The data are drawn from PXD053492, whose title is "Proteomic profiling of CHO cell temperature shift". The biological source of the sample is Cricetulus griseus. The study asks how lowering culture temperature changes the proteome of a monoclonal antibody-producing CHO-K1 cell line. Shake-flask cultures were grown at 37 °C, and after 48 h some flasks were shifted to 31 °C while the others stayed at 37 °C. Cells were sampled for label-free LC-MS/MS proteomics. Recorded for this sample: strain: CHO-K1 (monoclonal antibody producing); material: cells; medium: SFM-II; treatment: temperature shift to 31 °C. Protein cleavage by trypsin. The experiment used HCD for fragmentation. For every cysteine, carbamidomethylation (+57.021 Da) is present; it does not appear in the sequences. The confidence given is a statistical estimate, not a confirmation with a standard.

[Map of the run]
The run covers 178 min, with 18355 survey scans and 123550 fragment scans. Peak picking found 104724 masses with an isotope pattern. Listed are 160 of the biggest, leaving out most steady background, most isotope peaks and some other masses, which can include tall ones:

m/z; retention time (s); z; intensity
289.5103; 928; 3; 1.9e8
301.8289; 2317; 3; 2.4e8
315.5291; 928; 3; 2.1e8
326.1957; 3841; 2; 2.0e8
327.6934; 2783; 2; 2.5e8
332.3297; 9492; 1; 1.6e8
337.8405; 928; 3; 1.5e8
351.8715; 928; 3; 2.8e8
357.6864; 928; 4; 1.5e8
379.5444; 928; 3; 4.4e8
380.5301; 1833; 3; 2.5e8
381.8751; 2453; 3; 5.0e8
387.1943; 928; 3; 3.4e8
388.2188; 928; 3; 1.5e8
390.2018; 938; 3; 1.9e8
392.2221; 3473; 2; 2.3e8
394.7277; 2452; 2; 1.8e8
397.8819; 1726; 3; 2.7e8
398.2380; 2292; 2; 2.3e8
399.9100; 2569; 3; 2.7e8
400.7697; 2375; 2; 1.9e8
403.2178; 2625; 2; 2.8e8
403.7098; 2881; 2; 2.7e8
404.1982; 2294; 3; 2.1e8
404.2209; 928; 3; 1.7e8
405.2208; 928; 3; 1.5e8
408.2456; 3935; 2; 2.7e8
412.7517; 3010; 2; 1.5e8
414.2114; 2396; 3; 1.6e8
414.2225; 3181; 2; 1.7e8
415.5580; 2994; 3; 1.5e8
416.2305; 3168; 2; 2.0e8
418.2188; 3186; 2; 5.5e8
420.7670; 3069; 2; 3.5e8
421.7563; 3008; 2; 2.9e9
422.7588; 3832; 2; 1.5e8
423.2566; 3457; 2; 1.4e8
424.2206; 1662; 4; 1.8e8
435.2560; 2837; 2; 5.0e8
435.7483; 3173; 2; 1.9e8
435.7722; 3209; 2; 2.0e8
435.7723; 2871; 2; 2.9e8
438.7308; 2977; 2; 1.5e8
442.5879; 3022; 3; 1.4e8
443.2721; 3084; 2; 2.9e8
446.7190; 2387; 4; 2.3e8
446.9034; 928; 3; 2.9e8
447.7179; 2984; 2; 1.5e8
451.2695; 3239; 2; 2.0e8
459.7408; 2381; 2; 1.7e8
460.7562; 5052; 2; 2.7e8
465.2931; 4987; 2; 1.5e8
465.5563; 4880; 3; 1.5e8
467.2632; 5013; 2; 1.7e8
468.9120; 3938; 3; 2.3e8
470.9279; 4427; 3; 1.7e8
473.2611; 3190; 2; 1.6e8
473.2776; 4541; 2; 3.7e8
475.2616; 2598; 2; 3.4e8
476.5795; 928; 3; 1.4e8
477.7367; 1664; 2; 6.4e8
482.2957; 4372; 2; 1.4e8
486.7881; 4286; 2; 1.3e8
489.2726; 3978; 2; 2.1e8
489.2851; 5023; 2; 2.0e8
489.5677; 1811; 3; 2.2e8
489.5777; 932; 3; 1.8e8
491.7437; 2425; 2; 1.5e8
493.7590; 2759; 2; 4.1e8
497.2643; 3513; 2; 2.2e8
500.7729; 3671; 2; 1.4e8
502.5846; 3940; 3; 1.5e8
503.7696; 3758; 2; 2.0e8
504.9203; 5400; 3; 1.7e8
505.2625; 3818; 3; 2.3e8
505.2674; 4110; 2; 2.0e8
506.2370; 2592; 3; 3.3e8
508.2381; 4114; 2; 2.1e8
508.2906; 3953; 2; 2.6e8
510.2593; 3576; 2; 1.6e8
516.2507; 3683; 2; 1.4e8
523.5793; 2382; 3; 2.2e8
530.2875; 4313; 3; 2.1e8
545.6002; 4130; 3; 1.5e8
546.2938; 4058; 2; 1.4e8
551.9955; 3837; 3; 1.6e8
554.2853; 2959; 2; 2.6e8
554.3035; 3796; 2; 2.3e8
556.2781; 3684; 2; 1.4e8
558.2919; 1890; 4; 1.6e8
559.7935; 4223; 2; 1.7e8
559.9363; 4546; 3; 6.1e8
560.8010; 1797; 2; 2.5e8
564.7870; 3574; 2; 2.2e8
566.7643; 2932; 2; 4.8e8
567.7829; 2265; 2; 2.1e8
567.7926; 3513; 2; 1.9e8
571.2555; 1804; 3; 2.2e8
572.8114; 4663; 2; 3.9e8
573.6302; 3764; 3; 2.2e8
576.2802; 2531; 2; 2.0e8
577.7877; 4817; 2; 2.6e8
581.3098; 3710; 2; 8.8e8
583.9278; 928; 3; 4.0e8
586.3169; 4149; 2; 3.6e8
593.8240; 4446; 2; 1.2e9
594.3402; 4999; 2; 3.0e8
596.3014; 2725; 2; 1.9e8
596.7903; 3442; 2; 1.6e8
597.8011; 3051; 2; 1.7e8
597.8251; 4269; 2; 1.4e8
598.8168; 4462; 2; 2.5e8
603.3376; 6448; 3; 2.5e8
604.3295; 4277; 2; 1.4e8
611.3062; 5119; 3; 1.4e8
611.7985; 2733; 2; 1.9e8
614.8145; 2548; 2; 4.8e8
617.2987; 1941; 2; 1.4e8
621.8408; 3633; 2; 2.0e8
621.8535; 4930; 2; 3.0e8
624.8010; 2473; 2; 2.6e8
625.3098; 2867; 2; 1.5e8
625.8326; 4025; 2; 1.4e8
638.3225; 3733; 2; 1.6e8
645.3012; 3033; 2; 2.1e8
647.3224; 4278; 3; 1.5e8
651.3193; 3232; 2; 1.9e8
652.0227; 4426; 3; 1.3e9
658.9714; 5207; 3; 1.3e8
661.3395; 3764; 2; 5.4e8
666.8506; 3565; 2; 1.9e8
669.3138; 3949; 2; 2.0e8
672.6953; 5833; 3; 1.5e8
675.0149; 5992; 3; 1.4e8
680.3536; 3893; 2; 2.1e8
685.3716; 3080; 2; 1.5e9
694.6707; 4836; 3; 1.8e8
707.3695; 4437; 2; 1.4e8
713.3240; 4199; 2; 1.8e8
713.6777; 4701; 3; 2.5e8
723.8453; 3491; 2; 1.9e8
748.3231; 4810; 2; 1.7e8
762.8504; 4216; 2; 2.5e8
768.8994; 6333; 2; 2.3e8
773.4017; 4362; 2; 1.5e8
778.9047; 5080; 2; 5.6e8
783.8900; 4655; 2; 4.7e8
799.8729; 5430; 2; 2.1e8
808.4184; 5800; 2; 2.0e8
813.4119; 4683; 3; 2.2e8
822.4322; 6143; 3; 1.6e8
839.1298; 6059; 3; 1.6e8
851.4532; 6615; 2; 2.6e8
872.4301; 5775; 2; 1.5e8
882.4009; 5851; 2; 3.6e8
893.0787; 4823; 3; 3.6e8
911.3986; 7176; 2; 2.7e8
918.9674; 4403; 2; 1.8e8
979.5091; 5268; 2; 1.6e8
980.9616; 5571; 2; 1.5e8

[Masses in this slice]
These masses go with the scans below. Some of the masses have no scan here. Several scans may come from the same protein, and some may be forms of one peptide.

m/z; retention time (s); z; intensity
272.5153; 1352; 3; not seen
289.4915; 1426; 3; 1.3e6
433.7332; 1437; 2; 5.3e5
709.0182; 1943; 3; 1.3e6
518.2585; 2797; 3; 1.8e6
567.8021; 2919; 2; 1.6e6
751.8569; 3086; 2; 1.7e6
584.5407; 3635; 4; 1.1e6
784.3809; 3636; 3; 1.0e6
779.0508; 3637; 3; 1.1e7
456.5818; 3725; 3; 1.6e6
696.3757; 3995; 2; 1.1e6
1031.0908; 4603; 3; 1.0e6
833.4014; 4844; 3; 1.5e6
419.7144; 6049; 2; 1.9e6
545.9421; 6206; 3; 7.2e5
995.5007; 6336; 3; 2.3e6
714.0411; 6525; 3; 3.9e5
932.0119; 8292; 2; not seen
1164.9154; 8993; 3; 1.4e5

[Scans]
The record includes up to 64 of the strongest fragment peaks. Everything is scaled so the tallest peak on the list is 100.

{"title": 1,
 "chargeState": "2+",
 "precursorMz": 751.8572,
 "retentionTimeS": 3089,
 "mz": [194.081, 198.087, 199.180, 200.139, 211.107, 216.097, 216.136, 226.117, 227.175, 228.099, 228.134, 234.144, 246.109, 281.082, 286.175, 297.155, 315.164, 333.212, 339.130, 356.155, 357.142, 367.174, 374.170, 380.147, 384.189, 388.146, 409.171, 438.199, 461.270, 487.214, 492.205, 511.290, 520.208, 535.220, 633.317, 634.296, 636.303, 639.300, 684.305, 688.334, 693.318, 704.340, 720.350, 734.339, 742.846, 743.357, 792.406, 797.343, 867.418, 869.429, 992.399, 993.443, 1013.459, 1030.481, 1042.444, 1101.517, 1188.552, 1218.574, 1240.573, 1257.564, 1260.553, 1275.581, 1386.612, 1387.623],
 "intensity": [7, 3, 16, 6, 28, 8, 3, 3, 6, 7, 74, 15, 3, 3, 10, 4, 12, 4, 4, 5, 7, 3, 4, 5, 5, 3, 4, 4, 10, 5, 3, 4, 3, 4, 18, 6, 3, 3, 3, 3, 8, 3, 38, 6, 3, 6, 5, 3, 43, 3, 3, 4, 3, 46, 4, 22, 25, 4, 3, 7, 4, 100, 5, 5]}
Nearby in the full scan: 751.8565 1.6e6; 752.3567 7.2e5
What each peak is:
m/z 198.09: int(QS-H2O)
m/z 200.14: a2
m/z 211.11: b2-NH3
m/z 216.10: int(QS)
m/z 216.14: y2-H2O
m/z 228.10: int(SSA-H2O)
m/z 228.13: b2
m/z 234.14: y2
m/z 246.11: int(SSA)
m/z 297.16: b3-H2O
m/z 315.16: b3
m/z 333.21: y3
m/z 384.19: b4-H2O
m/z 388.15: int(SGDQ)
m/z 409.17: int(SSAY)
m/z 461.27: y4
m/z 633.32: y6
m/z 636.30: b6
m/z 693.32: y13-H2O^2
m/z 720.35: y7
m/z 742.85: prec-H2O^2
m/z 867.42: y8
m/z 1013.46: y9-NH3
m/z 1030.48: y9
m/z 1042.44: b10
m/z 1101.52: y10
m/z 1188.55: y11
m/z 1257.56: y12-H2O
m/z 1275.58: y12
m/z 1386.61: y13-NH3
m/z 1387.62: y13-NH3+i
Rank 1: VQSSAYFSGDQVSK
Certainty: almost certain
Lower-ranked matches: -
From: Ribonuclease H2 subunit B (Rnaseh2b, A0A061IKH0)

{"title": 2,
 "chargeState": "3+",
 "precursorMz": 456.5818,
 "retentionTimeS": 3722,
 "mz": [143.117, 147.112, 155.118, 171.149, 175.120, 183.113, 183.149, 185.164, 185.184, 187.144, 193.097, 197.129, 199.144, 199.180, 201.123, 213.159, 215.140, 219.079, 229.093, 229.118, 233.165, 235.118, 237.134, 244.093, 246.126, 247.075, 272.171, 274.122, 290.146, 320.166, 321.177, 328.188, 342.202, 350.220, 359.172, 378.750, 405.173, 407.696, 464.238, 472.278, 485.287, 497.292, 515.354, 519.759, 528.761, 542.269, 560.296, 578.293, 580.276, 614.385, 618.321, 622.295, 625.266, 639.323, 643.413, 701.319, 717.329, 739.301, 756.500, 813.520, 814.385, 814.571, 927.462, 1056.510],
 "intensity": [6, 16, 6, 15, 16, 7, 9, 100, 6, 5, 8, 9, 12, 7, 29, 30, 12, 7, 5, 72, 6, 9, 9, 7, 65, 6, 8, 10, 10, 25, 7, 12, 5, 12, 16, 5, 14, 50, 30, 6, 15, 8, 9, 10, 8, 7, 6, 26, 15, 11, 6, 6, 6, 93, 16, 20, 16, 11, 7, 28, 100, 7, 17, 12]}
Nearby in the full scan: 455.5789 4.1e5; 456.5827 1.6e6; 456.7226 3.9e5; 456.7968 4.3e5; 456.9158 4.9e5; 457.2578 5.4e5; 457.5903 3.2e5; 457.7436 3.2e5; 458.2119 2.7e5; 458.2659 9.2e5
What each peak is:
m/z 147.11: y1
m/z 185.16: a2
m/z 213.16: b2
m/z 321.18: y3
m/z 328.19: int(VVE)
m/z 342.20: int(VEL)
m/z 359.17: y6^2
m/z 407.70: y7^2
m/z 464.24: y8^2
m/z 519.76: y9-H2O^2
m/z 528.76: y9^2
m/z 578.29: y10^2
m/z 580.28: y5
m/z 717.33: y6
m/z 814.39: y7
m/z 927.46: y8
m/z 1056.51: y9
Rank 1: LVVELPHCVSSK
Certainty: almost certain
Lower-ranked matches: -
From: 15-oxoprostaglandin 13-reductase (Ptgr3, A0A8C2N5X5)

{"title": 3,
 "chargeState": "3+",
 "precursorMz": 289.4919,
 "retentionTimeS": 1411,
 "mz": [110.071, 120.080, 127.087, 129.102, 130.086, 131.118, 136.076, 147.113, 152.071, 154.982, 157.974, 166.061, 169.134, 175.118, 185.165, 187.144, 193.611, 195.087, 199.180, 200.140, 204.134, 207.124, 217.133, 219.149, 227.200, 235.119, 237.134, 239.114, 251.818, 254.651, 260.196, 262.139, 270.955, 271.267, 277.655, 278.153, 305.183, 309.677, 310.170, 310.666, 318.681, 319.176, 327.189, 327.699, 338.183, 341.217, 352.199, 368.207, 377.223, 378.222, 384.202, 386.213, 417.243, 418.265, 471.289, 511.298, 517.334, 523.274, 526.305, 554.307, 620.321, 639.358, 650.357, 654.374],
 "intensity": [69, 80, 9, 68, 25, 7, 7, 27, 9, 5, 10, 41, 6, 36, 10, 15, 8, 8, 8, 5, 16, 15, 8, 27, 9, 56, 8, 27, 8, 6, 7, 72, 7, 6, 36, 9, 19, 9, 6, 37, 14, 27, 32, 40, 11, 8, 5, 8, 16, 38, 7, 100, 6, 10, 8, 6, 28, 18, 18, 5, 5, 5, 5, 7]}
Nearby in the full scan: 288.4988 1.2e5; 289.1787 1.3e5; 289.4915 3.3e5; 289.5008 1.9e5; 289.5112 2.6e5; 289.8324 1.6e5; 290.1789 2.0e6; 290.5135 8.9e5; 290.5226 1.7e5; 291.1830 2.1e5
What each peak is:
m/z 110.07: imm. H
m/z 120.08: imm. F
m/z 175.12: y1
m/z 193.61: y3^2
m/z 219.15: a2
m/z 262.14: y4^2
m/z 310.67: y5^2
m/z 384.20: y6^2
m/z 386.21: y3
m/z 523.27: y4
m/z 620.32: y5
Rank 1: VFPHPNR
Certainty: almost certain
Lower-ranked matches: -
From: Y box protein 3 (A0A8C2M9T2)
Probable second peptide in the scan: LTHVLTGK [z=3] - y1 147.11, y2 204.13, y3 305.18, b3 352.20, y4 418.27, y5 517.33

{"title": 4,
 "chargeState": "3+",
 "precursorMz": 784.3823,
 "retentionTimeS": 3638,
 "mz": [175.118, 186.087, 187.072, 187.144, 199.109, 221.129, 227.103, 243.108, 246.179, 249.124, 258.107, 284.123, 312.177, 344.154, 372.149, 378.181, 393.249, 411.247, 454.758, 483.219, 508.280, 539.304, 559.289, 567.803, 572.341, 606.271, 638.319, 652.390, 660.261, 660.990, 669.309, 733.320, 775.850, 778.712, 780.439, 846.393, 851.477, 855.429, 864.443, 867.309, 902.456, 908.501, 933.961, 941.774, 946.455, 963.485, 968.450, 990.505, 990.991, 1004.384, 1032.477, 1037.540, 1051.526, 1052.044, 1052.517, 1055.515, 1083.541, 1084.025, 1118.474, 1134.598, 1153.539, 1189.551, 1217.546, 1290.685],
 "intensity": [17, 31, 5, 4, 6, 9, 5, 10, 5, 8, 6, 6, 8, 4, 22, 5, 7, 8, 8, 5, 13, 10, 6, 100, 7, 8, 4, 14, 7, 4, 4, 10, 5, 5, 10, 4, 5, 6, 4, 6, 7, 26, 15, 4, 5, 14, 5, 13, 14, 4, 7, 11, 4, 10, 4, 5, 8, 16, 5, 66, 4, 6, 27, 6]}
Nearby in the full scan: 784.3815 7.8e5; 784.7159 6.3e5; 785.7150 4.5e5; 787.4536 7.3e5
What each peak is:
m/z 175.12: y1
m/z 186.09: b2
m/z 187.07: int(GE)
m/z 199.11: int(PE-CO)
m/z 227.10: int(PE)
m/z 243.11: b3
m/z 258.11: int(AGE)
m/z 284.12: int(PEG)
m/z 312.18: y2
m/z 344.15: a4
m/z 372.15: b4
m/z 411.25: y3
m/z 454.76: y8^2
m/z 483.22: int(PEGAQ)
m/z 539.30: y4
m/z 559.29: y10-NH3^2
m/z 567.80: y10^2
m/z 652.39: y5
m/z 778.71: prec-NH3^3
m/z 780.44: y6
m/z 851.48: y7
m/z 908.50: y8
m/z 933.96: y17^2
m/z 990.51: y18^2
m/z 1037.54: y9
m/z 1051.53: y20-CH4SO^2
m/z 1083.54: y20^2
m/z 1118.47: b11
m/z 1134.60: y10
m/z 1153.54: b12-CH4SO
m/z 1189.55: a12
m/z 1217.55: b12
m/z 1290.69: y12
Rank 1: NAGEIGEM[Oxidation]KDGVPEGAQLQVHR
Certainty: almost certain
Lower-ranked matches: -
From: a variant or close relative of Y box protein 3 (A0A8C2M9T2)

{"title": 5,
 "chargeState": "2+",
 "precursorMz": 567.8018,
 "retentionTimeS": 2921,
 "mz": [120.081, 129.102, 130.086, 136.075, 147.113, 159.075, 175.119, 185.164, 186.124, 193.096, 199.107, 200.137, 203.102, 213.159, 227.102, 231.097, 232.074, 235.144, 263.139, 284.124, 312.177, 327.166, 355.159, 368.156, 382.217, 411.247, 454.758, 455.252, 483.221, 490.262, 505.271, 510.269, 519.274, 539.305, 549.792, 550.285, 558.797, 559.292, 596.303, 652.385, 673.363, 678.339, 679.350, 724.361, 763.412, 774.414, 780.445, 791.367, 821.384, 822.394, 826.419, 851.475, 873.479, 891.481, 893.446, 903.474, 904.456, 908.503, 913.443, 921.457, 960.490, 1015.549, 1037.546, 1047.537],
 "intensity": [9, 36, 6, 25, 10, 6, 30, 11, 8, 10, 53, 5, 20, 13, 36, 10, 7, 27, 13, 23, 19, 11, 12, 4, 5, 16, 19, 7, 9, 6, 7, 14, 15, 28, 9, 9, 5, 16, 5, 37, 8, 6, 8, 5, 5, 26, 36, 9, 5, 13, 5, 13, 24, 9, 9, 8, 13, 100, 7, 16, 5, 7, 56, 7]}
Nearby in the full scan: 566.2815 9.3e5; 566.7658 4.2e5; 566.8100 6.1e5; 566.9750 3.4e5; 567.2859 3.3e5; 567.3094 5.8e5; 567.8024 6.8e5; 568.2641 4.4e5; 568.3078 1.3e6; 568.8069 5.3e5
Against scan 4, this peptide measures about 1216.54 Da lighter. Recurring here: that scan's y3, y4, y5, y6, y7, y8, y8^2 and y9.
What each peak is:
m/z 175.12: y1
m/z 199.11: a2
m/z 227.10: b2
m/z 284.12: b3
m/z 312.18: y2
m/z 327.17: a4
m/z 355.16: b4
m/z 382.22: y6-NH3^2
m/z 411.25: y3
m/z 454.76: y8^2
m/z 483.22: b5
m/z 510.27: y9-H2O^2
m/z 519.27: y9^2
m/z 539.31: y4
m/z 558.80: prec-H2O^2
m/z 559.29: prec-NH3^2
m/z 596.30: b6
m/z 652.39: y5
m/z 724.36: b7
m/z 763.41: y6-NH3
m/z 780.45: y6
m/z 851.48: y7
m/z 891.48: y8-NH3
m/z 908.50: y8
m/z 960.49: b9
m/z 1037.55: y9
Rank 1: PEGAQLQVHR
Certainty: almost certain
Lower-ranked matches: -
From: Y box protein 3 (A0A8C2M9T2)

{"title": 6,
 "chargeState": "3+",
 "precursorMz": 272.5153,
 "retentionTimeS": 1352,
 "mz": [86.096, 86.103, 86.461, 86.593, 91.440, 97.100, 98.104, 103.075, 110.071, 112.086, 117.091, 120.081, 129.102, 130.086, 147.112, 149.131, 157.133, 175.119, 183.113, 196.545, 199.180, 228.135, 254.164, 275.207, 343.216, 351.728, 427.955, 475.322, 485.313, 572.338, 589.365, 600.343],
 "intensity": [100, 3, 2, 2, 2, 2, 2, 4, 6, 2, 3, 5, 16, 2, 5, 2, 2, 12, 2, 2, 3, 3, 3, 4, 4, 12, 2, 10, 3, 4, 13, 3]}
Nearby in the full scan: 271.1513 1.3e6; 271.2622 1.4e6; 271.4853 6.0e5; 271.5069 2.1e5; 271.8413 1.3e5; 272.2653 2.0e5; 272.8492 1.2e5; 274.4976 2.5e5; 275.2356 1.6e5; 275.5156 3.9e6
What each peak is:
m/z 86.10: imm. L/I
m/z 129.10: y1-H2O
m/z 130.09: y1-NH3
m/z 147.11: y1
m/z 199.18: a2
m/z 228.14: int(LN)
m/z 275.21: y2
m/z 343.22: y6-NH3^2
m/z 351.73: y6^2
m/z 475.32: y4
m/z 572.34: y5-NH3
m/z 589.37: y5
Rank 1: ILNSLKK
Certainty: highly likely
Lower-ranked matches: -
From: Probable ATP-dependent RNA helicase DDX46 (I79_003884, G3H160)

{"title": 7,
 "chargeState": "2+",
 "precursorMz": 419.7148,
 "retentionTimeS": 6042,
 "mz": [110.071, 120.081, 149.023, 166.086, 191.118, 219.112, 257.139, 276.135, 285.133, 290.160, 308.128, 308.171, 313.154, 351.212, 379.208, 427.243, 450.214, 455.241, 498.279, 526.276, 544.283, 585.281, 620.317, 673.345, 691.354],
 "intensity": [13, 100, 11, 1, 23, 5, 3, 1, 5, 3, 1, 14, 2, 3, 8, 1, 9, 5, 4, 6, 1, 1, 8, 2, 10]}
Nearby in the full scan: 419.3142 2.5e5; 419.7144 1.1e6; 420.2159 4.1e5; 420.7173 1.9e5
What each peak is:
m/z 110.07: imm. H
m/z 120.08: imm. F
m/z 166.09: y1
m/z 191.12: a2
m/z 219.11: b2
m/z 257.14: int(HF-CO)
m/z 276.14: b3
m/z 285.13: int(HF)
m/z 308.17: int(GLH)
m/z 313.15: y2
m/z 379.21: int(AGLH)
m/z 450.21: y3
m/z 455.24: int(GLHF)
m/z 498.28: a5
m/z 526.28: b5
m/z 620.32: y5
m/z 673.35: b6
m/z 691.35: y6
Rank 1: FAGLHFF
Certainty: almost certain
Lower-ranked matches: -
From: Hydroxyacyl-coenzyme A dehydrogenase, mitochondrial (Hadh, A0A9J7F9H9)

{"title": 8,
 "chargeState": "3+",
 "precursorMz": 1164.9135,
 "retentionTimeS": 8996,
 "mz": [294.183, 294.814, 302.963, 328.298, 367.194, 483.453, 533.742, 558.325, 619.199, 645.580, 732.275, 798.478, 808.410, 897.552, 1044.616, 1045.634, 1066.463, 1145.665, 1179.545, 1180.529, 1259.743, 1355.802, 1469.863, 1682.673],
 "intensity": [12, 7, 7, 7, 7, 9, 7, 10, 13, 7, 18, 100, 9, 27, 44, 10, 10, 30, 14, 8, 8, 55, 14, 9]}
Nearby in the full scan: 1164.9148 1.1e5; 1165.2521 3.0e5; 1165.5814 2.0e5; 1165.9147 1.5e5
What each peak is:
m/z 558.33: int(PLTFV)
m/z 798.48: y8
m/z 897.55: y9
m/z 1044.62: y10
m/z 1066.46: b9
m/z 1145.67: y11
m/z 1179.55: b10
m/z 1355.80: y13
m/z 1469.86: y14
Rank 1: LMTPEMFSEILCDDLDLNPLTFVPAIASAIR
Certainty: highly likely
Lower-ranked matches: -
From: SWI/SNF-related matrix-associated actin-dependent regulator of chromatin subfamily B member 1 (Smarcb1, A0A9J7J8J1)

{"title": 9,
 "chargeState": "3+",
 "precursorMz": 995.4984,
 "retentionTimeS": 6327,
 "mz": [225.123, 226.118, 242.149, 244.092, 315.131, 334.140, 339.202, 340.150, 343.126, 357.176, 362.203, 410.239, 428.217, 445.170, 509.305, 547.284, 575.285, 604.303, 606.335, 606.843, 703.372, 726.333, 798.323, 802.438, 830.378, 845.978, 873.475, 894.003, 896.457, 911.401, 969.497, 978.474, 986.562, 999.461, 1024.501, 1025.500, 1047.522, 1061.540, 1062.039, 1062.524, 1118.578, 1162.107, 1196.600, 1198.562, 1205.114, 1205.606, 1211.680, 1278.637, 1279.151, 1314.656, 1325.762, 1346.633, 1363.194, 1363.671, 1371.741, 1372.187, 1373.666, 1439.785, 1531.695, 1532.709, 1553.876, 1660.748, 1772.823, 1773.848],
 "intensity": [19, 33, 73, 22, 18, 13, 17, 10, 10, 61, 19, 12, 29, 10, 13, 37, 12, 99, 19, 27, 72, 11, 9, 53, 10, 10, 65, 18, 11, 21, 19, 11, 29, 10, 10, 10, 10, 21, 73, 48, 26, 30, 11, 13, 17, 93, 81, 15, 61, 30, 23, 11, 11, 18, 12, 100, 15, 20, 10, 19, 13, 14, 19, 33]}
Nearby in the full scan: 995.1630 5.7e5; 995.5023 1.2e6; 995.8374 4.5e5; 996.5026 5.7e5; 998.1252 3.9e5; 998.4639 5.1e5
What each peak is:
m/z 225.12: b2-NH3
m/z 226.12: int(PQ)
m/z 242.15: b2
m/z 244.09: int(QD)
m/z 315.13: int(QDA)
m/z 334.14: int(DAF)
m/z 339.20: int(LPQ)
m/z 340.15: b3-NH3
m/z 357.18: b3
m/z 362.20: y4
m/z 410.24: int(PQIA)
m/z 428.22: b4
m/z 509.31: int(PQIAV)
m/z 547.28: y6
m/z 575.29: b5
m/z 604.30: y7
m/z 606.34: y13^2
m/z 606.84: y13^2+i
m/z 703.37: y8
m/z 802.44: y9
m/z 830.38: b15^2
m/z 873.48: y10
m/z 986.56: y11
m/z 999.46: b18^2
m/z 1024.50: y20-NH3^2
m/z 1047.52: b10
m/z 1061.54: y21^2
m/z 1062.04: y21^2+i
m/z 1196.60: y24-NH3^2
m/z 1205.11: y24^2
m/z 1205.61: y24^2+i
m/z 1211.68: y13
m/z 1278.64: y25^2
m/z 1346.63: b26-NH3^2
m/z 1439.79: y15
m/z 1772.82: b16
Rank 1: LQDAFSSIGQSCHLDLPQIAVVGGQSAGK isolated at M+1
Certainty: less likely
Lower-ranked matches: LQDAFSSIGQ[Deamidated]SCHLDLPQIAVVGGQSAGK [less likely]
The 1 Da shift has two readings: isotope or deamidation.
From: Dynamin-2 (Dnm2, A0A8C2M8V3), if the peptide is right

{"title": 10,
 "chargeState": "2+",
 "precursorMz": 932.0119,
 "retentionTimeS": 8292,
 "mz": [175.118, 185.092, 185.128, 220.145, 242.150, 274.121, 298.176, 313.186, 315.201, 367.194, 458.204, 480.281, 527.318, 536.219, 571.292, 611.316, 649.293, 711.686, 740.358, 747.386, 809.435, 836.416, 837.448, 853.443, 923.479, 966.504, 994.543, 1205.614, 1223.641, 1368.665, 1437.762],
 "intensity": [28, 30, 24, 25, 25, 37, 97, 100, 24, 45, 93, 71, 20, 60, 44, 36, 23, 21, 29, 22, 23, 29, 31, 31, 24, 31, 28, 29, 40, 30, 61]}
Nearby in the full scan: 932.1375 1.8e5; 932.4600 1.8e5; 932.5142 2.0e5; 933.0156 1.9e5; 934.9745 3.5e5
What each peak is:
m/z 185.13: b2
m/z 313.19: b3
m/z 527.32: b5
m/z 611.32: y5
m/z 740.36: y6
m/z 836.42: y7-NH3
m/z 853.44: y7
m/z 1205.61: y10-H2O
m/z 1223.64: y10
m/z 1437.76: y12
Rank 1: LAQLTLEQILEHLDNL
Certainty: almost certain
Lower-ranked matches: -
From: Integrator complex subunit 3 (H671_1g1484, A0A061IPT4)

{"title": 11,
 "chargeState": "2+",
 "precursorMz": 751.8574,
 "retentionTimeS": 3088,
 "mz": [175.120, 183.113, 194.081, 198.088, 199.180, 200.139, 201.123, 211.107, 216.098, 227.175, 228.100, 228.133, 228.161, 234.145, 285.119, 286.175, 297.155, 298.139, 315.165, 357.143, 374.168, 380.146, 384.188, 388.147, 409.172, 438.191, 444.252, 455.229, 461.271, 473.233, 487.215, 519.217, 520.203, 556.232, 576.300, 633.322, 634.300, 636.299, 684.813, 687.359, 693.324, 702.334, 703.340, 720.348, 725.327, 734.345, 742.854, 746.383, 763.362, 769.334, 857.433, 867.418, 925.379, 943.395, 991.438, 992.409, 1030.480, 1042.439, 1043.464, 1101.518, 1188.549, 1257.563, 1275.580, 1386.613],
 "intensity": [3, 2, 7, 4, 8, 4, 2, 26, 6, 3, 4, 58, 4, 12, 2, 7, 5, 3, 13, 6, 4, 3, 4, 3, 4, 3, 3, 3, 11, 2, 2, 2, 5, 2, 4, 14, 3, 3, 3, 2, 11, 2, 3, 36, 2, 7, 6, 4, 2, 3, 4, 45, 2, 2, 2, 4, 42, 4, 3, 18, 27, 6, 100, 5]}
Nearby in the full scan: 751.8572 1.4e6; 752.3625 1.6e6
The same precursor as scan 1 and at about the same time. The peaks in common include scan 1's y4, y6, y7, y8, y9, y10, y11 and y12.
What each peak is:
m/z 198.09: int(QS-H2O)
m/z 200.14: a2
m/z 211.11: b2-NH3
m/z 216.10: int(QS)
m/z 228.13: b2
m/z 234.15: y2
m/z 297.16: b3-H2O
m/z 298.14: b3-NH3
m/z 315.17: b3
m/z 374.17: int(QSSA)
m/z 384.19: b4-H2O
m/z 388.15: int(SGDQ)
m/z 409.17: int(SSAY)
m/z 461.27: y4
m/z 473.23: b5
m/z 576.30: y5
m/z 633.32: y6
m/z 636.30: b6
m/z 693.32: y13-H2O^2
m/z 720.35: y7
m/z 742.85: prec-H2O^2
m/z 867.42: y8
m/z 1030.48: y9
m/z 1042.44: b10
m/z 1101.52: y10
m/z 1188.55: y11
m/z 1257.56: y12-H2O
m/z 1275.58: y12
m/z 1386.61: y13-NH3
Rank 1: VQSSAYFSGDQVSK
Certainty: almost certain
Lower-ranked matches: -
From: Ribonuclease H2 subunit B (Rnaseh2b, A0A061IKH0)

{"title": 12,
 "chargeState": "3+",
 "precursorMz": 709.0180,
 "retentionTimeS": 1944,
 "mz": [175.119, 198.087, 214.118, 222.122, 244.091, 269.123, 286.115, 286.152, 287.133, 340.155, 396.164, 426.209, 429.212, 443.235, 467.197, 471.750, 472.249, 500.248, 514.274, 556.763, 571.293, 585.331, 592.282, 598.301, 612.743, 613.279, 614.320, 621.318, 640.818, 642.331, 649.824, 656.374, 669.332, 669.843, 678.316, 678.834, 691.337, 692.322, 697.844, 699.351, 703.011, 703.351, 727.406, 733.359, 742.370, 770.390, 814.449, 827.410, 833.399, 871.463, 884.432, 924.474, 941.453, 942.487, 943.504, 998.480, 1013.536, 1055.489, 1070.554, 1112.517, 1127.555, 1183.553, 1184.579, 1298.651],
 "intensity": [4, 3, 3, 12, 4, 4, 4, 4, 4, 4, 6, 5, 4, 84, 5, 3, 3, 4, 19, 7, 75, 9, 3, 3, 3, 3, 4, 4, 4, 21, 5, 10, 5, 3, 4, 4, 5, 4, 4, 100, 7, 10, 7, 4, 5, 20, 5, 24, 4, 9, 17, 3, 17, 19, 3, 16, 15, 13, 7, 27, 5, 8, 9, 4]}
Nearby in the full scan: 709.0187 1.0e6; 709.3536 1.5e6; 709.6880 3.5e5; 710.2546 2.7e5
What each peak is:
m/z 175.12: y1
m/z 214.12: int(AAA)
m/z 222.12: y5^2
m/z 269.12: int(PGGG)
m/z 286.15: y7^2
m/z 287.13: int(AASG)
m/z 426.21: y5-NH3
m/z 443.24: y5
m/z 471.75: b12^2
m/z 472.25: b12^2+i
m/z 514.27: y6
m/z 556.76: y16^2
m/z 571.29: y7
m/z 585.33: b7
m/z 592.28: y17^2
m/z 621.32: b17^2
m/z 640.82: b18-H2O^2
m/z 642.33: y8
m/z 649.82: b18^2
m/z 656.37: b8
m/z 669.33: b19-H2O^2
m/z 699.35: y9
m/z 703.01: prec-H2O^3
m/z 703.35: prec-NH3^3
m/z 727.41: b9
m/z 733.36: b21-H2O^2
m/z 742.37: b21^2
m/z 770.39: y10
m/z 814.45: b10
m/z 827.41: y11
m/z 833.40: b24-NH3^2
m/z 871.46: b11
m/z 884.43: y12
m/z 924.47: b12-H2O
m/z 941.45: y13
m/z 942.49: b12
m/z 998.48: y14
m/z 1013.54: b13
m/z 1055.49: y15
m/z 1070.55: b14
m/z 1112.52: y16
m/z 1183.55: y17
m/z 1298.65: b18
Rank 1: GKGTVAAAASGAAGGGGGGAGAGAPGGGR
Certainty: almost certain
Lower-ranked matches: -
From: Integrator complex subunit 3 (H671_1g1484, A0A061IPT4)

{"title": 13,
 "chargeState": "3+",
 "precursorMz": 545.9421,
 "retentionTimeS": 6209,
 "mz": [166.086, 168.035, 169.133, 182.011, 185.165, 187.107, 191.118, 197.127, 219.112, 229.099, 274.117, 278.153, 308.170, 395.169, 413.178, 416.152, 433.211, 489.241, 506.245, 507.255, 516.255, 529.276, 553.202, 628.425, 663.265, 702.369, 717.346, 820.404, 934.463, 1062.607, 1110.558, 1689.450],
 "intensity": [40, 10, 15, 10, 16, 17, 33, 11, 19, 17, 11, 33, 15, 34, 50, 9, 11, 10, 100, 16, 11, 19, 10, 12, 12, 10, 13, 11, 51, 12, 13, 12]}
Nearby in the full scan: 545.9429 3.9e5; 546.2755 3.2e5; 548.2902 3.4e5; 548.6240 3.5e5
What each peak is:
m/z 169.13: int(PV-CO)
m/z 191.12: a2
m/z 197.13: int(PV)
m/z 219.11: b2
m/z 229.10: int(PM)
m/z 278.15: y2
m/z 308.17: int(GLH)
m/z 506.25: y4
m/z 507.26: b9-H2O^2
m/z 516.26: b9^2
m/z 702.37: y6
m/z 820.40: b7
m/z 934.46: b8
m/z 1110.56: y9
Rank 1: FAGLHFFNPVPMMK
Certainty: almost certain
Lower-ranked matches: -
From: Hydroxyacyl-coenzyme A dehydrogenase, mitochondrial (Hadh, A0A9J7F9H9)

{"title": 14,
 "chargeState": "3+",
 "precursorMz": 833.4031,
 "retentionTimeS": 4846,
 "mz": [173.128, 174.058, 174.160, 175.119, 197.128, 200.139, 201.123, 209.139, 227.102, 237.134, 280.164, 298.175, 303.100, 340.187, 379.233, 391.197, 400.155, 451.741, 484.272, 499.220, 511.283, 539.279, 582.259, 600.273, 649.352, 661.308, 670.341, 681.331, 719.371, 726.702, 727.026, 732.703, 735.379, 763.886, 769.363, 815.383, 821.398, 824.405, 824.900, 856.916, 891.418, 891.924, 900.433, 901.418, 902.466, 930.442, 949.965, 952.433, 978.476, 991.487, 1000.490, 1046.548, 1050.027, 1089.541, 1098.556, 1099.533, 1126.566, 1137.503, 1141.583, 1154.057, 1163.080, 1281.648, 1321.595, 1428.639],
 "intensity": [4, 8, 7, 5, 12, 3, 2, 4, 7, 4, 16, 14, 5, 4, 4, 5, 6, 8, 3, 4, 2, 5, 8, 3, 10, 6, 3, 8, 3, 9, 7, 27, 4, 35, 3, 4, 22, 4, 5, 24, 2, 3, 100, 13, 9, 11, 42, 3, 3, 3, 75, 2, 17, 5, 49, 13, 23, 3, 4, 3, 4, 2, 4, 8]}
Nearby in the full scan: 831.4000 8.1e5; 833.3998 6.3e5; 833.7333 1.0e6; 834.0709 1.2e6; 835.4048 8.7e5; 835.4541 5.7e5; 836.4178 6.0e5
What each peak is:
m/z 173.13: int(VT-CO)
m/z 174.06: b1
m/z 175.12: y1
m/z 197.13: int(PV)
m/z 201.12: int(VT)
m/z 227.10: int(EP)
m/z 280.16: int(PVT-H2O)
m/z 298.18: int(PVT)
m/z 303.10: b2
m/z 400.16: b3
m/z 451.74: y9^2
m/z 484.27: int(PVTVS)
m/z 499.22: b4
m/z 582.26: b5-H2O
m/z 600.27: b5
m/z 649.35: y13^2
m/z 681.33: b6-H2O
m/z 732.70: y23^3
m/z 735.38: y15^2
m/z 763.89: y16^2
m/z 821.40: y17^2
m/z 856.92: y18^2
m/z 891.42: y19-H2O^2
m/z 891.92: y19-NH3^2
m/z 900.43: y19^2
m/z 902.47: y9
m/z 949.97: y20^2
m/z 991.49: y21-H2O^2
m/z 1000.49: y21^2
m/z 1050.03: y22^2
m/z 1089.54: y23-H2O^2
m/z 1098.56: y23^2
m/z 1141.58: y12
m/z 1154.06: y24-H2O^2
m/z 1163.08: y24^2
Rank 1: [Acetyl]-MEPVTVSADGGDRPAAPSGLSASQR
Certainty: almost certain
Lower-ranked matches: -
From: Probable ATP-dependent RNA helicase DDX46 (I79_003884, G3H160)

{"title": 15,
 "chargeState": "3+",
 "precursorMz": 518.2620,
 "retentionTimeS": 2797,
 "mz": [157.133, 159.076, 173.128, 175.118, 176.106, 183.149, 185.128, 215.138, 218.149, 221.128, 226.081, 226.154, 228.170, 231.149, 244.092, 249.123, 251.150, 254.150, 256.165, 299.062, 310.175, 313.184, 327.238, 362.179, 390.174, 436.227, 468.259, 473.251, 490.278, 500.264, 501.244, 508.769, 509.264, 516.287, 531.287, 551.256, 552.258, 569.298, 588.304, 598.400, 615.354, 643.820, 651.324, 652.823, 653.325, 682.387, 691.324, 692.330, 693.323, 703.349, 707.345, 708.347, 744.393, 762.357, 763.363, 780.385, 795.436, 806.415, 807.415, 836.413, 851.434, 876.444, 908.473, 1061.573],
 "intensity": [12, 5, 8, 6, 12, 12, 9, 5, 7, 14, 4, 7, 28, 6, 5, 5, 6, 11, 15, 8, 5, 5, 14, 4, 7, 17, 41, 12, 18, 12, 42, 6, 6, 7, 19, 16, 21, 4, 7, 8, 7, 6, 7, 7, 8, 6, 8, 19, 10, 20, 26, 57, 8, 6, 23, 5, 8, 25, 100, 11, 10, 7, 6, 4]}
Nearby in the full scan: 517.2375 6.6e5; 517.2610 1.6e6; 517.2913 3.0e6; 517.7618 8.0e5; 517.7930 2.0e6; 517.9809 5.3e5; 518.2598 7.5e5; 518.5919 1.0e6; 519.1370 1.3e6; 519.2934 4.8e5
What each peak is:
m/z 218.15: y2
m/z 221.13: a2
m/z 249.12: b2
m/z 531.29: y10^2
m/z 588.30: y11^2
m/z 643.82: y12-H2O^2
m/z 652.82: y12^2
m/z 653.33: y12^2+i
m/z 691.32: y6-NH3
m/z 703.35: y13^2
m/z 708.35: y6
m/z 836.41: y8
m/z 1061.57: y10
Rank 1: FTENPKAGDEFVAK
Certainty: highly likely
Lower-ranked matches: -
From: Hydroxyacyl-coenzyme A dehydrogenase, mitochondrial (Hadh, A0A9J7F9H9)

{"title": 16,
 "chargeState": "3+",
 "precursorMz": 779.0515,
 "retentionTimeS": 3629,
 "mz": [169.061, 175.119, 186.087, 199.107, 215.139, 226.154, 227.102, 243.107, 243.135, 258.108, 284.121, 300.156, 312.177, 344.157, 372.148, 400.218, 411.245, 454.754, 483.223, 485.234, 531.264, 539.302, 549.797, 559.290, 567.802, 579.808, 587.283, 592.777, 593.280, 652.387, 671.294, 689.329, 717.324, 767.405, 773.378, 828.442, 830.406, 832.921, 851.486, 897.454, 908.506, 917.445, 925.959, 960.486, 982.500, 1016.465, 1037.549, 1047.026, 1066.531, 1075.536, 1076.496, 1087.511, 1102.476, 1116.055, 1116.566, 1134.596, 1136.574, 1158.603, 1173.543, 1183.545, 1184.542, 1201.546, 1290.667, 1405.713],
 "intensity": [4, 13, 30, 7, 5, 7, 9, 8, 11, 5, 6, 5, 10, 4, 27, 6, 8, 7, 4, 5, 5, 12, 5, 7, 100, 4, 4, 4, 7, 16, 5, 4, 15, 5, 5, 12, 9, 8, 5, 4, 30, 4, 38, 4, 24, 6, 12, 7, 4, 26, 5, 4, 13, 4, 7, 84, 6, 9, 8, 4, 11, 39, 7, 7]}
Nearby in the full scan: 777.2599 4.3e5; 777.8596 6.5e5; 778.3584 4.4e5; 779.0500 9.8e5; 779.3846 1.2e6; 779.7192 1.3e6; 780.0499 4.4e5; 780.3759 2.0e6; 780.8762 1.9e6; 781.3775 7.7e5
Relative to scan 4, this peptide measures about 15.99 Da lighter. Shared peaks include that scan's y5, y7, y8, y8^2, y9, y10, y10^2 and y12. Moved by the same mass, divided by the ion's charge: scan 4's b11 to 1102.48, b12 to 1201.55, y17^2 to 925.96, y18^2 to 982.50, y20^2 to 1075.54.
What each peak is:
m/z 169.06: b2-NH3
m/z 175.12: y1
m/z 186.09: b2
m/z 199.11: int(PE-CO)
m/z 215.14: int(EI-CO)
m/z 227.10: int(PE)
m/z 243.11: b3
m/z 243.14: int(EI)
m/z 258.11: int(AGE)
m/z 284.12: int(PEG)
m/z 300.16: int(GEI)
m/z 312.18: y2
m/z 344.16: a4
m/z 372.15: b4
m/z 400.22: int(KDGV)
m/z 411.25: y3
m/z 454.75: y8^2
m/z 485.23: b5
m/z 539.30: y4
m/z 559.29: y10-NH3^2
m/z 567.80: y10^2
m/z 652.39: y5
m/z 671.29: b7
m/z 767.41: y14^2
m/z 773.38: prec-NH3^3
m/z 832.92: y15^2
m/z 851.49: y7
m/z 897.45: y16^2
m/z 908.51: y8
m/z 917.45: y17-NH3^2
m/z 925.96: y17^2
m/z 982.50: y18^2
m/z 1037.55: y9
m/z 1047.03: y19^2
m/z 1066.53: y20-H2O^2
m/z 1075.54: y20^2
m/z 1102.48: b11
m/z 1134.60: y10
m/z 1183.55: b12-H2O
m/z 1201.55: b12
m/z 1290.67: y12
m/z 1405.71: y13
Rank 1: NAGEIGEMKDGVPEGAQLQVHR
Certainty: almost certain
Lower-ranked matches: -
From: a variant or close relative of Y box protein 3 (A0A8C2M9T2)

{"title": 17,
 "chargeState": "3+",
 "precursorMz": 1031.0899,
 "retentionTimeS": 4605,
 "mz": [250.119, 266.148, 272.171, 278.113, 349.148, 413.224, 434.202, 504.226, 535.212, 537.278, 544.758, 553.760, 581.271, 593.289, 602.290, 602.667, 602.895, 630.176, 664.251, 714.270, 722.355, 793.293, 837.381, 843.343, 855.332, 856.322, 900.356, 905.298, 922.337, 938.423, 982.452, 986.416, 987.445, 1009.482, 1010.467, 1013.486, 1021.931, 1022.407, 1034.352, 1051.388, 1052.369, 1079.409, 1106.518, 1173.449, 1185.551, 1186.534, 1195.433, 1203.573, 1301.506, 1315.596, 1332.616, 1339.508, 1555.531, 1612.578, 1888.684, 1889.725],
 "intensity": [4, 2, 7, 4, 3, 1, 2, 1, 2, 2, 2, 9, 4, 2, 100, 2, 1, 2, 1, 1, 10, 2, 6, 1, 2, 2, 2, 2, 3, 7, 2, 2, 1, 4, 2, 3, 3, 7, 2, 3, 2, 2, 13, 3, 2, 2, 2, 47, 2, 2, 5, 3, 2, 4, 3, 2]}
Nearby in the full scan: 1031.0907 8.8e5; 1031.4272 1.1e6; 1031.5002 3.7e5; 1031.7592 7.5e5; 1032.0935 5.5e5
What each peak is:
m/z 250.12: a2
m/z 266.15: int(PPA)
m/z 278.11: b2
m/z 349.15: b3
m/z 535.21: b5
m/z 537.28: y5
m/z 544.76: y11-H2O^2
m/z 553.76: y11^2
m/z 593.29: y12-H2O^2
m/z 602.29: y12^2
m/z 664.25: b6
m/z 722.36: y7
m/z 793.29: b7
m/z 837.38: y8
m/z 905.30: b8-NH3
m/z 922.34: b8
m/z 938.42: y9
m/z 1009.48: y10
m/z 1034.35: b9-NH3
m/z 1051.39: b9
m/z 1106.52: y11
m/z 1185.55: y12-H2O
m/z 1186.53: y12-NH3
m/z 1195.43: b11
m/z 1203.57: y12
m/z 1315.60: y13-NH3
m/z 1332.62: y13
m/z 1339.51: b13
m/z 1612.58: b16
m/z 1888.68: b18
Rank 1: NYAGEEEEEGSGSSEGFEPPATDGQFSGAR
Certainty: almost certain
Lower-ranked matches: -
From: Y box protein 3 (A0A8C2M9T2)

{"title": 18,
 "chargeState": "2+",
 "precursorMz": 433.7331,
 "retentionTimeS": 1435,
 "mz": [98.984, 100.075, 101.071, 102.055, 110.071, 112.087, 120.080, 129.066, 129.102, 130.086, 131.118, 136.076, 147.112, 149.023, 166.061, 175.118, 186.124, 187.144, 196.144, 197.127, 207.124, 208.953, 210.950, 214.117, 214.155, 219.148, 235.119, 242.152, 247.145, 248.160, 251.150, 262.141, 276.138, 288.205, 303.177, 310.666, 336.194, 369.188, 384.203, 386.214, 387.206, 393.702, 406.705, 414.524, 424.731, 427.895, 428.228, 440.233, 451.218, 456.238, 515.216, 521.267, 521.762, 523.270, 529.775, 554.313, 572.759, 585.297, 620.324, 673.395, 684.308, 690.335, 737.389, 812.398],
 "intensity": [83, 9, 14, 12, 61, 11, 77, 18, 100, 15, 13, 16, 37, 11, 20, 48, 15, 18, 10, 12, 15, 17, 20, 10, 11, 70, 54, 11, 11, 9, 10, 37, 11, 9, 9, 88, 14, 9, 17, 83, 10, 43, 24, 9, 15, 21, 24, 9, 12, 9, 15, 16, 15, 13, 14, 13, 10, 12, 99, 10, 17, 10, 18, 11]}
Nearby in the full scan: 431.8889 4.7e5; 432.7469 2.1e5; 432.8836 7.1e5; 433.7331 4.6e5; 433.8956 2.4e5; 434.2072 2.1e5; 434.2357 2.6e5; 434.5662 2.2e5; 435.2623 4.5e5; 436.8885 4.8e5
The same neutral mass as scan 3, in a different charge state and at about the same time. Shared peaks include that scan's y1, y3, y4, y4^2, y5, y5^2 and y6^2.
What each peak is:
m/z 110.07: imm. H
m/z 112.09: imm. R-NH3
m/z 120.08: imm. F
m/z 175.12: y1
m/z 207.12: int(PH-CO)
m/z 219.15: a2
m/z 235.12: int(PH)
m/z 247.15: b2
m/z 262.14: y4^2
m/z 310.67: y5^2
m/z 369.19: y3-NH3
m/z 384.20: y6^2
m/z 386.21: y3
m/z 424.73: prec-H2O^2
m/z 523.27: y4
m/z 620.32: y5
Rank 1: VFPHPNR
Certainty: highly likely
Lower-ranked matches: -
From: Y box protein 3 (A0A8C2M9T2)

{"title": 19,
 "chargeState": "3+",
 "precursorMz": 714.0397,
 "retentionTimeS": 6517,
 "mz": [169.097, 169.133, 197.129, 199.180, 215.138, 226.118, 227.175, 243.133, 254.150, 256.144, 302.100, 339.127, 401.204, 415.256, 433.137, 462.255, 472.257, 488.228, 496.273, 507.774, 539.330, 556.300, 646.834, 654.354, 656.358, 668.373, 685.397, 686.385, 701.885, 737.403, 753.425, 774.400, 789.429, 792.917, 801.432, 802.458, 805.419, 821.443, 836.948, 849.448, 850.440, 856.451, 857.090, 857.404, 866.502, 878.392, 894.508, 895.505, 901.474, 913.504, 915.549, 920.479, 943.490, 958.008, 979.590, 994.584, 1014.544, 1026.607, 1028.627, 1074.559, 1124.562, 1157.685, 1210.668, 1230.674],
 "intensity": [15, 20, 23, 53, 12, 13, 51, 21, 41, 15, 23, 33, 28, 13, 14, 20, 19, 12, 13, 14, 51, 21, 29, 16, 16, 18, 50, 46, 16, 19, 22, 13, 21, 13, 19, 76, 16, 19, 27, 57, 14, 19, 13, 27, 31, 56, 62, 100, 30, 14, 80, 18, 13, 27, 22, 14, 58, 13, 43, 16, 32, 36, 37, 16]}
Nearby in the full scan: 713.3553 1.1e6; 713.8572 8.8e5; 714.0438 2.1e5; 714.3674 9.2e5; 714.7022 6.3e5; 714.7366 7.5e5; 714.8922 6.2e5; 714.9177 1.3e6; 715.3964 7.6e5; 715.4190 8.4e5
What each peak is:
m/z 488.23: b8^2
m/z 539.33: y5
m/z 654.35: y6
m/z 753.43: y7
m/z 866.50: y8
m/z 878.39: b7
m/z 979.59: y9
Rank 1: TRYEDVNPWLLVDPVAPR
Certainty: highly likely
Lower-ranked matches: -
From: Multiple inositol polyphosphate phosphatase 1 (H671_3g11297, A0A061I9C8)
Probable second peptide in the scan: VRTDITYPAGFMDVISIDK [z=3] - y4 462.26, b6 686.39, y7 789.43, b7 849.45, y8 920.48, b10 1074.56, y10 1124.56

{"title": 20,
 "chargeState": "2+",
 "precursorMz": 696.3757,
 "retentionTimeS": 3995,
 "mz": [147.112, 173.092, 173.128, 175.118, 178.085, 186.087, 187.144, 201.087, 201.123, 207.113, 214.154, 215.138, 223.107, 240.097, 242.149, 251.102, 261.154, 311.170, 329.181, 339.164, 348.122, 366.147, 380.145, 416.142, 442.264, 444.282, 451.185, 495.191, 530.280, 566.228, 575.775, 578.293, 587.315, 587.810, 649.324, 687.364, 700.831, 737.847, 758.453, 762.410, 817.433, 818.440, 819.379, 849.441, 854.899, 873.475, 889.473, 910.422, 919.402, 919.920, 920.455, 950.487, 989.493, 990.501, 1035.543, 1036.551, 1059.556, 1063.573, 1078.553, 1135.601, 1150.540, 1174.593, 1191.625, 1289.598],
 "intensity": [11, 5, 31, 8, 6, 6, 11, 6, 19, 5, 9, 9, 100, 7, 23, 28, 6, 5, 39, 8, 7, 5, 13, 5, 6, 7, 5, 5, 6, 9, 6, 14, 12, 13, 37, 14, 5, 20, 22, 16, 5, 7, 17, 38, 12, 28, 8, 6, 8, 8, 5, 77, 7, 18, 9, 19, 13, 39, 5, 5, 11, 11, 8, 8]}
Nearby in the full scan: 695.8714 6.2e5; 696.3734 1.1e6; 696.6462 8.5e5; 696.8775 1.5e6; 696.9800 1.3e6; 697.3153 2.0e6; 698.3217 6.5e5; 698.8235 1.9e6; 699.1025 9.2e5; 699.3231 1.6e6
What each peak is:
m/z 173.13: a2
m/z 175.12: y1
m/z 186.09: int(AN)
m/z 187.14: int(IT-CO)
m/z 201.12: b2
m/z 214.15: int(LQ-CO)
m/z 215.14: int(IT)
m/z 242.15: int(LQ)
m/z 311.17: b3-H2O
m/z 329.18: b3
m/z 442.26: b4
m/z 578.29: y5
m/z 587.32: y11-H2O^2
m/z 587.81: y11-NH3^2
m/z 649.32: y6
m/z 687.36: prec-H2O^2
m/z 762.41: y7
m/z 849.44: y8
m/z 950.49: y9
m/z 1063.57: y10
m/z 1174.59: y11-NH3
m/z 1191.63: y11
Rank 1: SLQITSIANSTTR
Certainty: almost certain
Lower-ranked matches: -
From: Hydroxyacyl-coenzyme A dehydrogenase, mitochondrial (Hadh, A0A9J7F9H9)

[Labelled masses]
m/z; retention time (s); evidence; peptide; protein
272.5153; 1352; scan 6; ILNSLKK; Probable ATP-dependent RNA helicase DDX46 (G3H160)
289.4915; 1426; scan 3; VFPHPNR; Y box protein 3 (A0A8C2M9T2)
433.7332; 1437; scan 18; VFPHPNR; Y box protein 3 (A0A8C2M9T2)
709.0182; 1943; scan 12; GKGTVAAAASGAAGGGGGGAGAGAPGGGR; Integrator complex subunit 3 (A0A061IPT4)
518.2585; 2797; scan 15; FTENPKAGDEFVAK; Hadh
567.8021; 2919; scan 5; PEGAQLQVHR; Y box protein 3 (A0A8C2M9T2)
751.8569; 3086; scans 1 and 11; VQSSAYFSGDQVSK; Rnaseh2b
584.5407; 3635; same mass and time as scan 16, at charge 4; NAGEIGEMKDGVPEGAQLQVHR; a variant or close relative of Y box protein 3 (A0A8C2M9T2)
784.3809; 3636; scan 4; NAGEIGEM[Oxidation]KDGVPEGAQLQVHR; a variant or close relative of Y box protein 3 (A0A8C2M9T2)
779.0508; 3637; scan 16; NAGEIGEMKDGVPEGAQLQVHR; a variant or close relative of Y box protein 3 (A0A8C2M9T2)
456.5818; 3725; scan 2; LVVELPHCVSSK; Ptgr3
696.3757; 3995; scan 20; SLQITSIANSTTR; Hadh
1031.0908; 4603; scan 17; NYAGEEEEEGSGSSEGFEPPATDGQFSGAR; Y box protein 3 (A0A8C2M9T2)
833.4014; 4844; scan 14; [Acetyl]-MEPVTVSADGGDRPAAPSGLSASQR; Probable ATP-dependent RNA helicase DDX46 (G3H160)
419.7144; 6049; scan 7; FAGLHFF; Hadh
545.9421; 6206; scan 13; FAGLHFFNPVPMMK; Hadh
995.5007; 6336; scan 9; LQDAFSSIGQSCHLDLPQIAVVGGQSAGK isolated at M+1 (only a guess); Dnm2, if the peptide is right
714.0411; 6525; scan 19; TRYEDVNPWLLVDPVAPR; Multiple inositol polyphosphate phosphatase 1 (A0A061I9C8)
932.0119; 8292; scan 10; LAQLTLEQILEHLDNL; Integrator complex subunit 3 (A0A061IPT4)
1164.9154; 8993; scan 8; LMTPEMFSEILCDDLDLNPLTFVPAIASAIR; Smarcb1

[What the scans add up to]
- Scans 3, 4, 5, 16, 17 and 18: 4 peptides of Y box protein 3 (A0A8C2M9T2) or of its close relatives.
- Scans 6 and 14: 2 peptides of Probable ATP-dependent RNA helicase DDX46 (I79_003884, G3H160). These scans cover residues 1-25 and 524-530 of its 1172 residues.
- Scans 7, 13, 15 and 20: 4 peptides of Hydroxyacyl-coenzyme A dehydrogenase, mitochondrial (Hadh, A0A9J7F9H9). These scans cover residues 82-95, 150-162 and 166-179 of its 314 residues.
- Scans 10 and 12: 2 peptides of Integrator complex subunit 3 (H671_1g1484, A0A061IPT4). These scans cover residues 6-34 and 924-939 of its 1051 residues.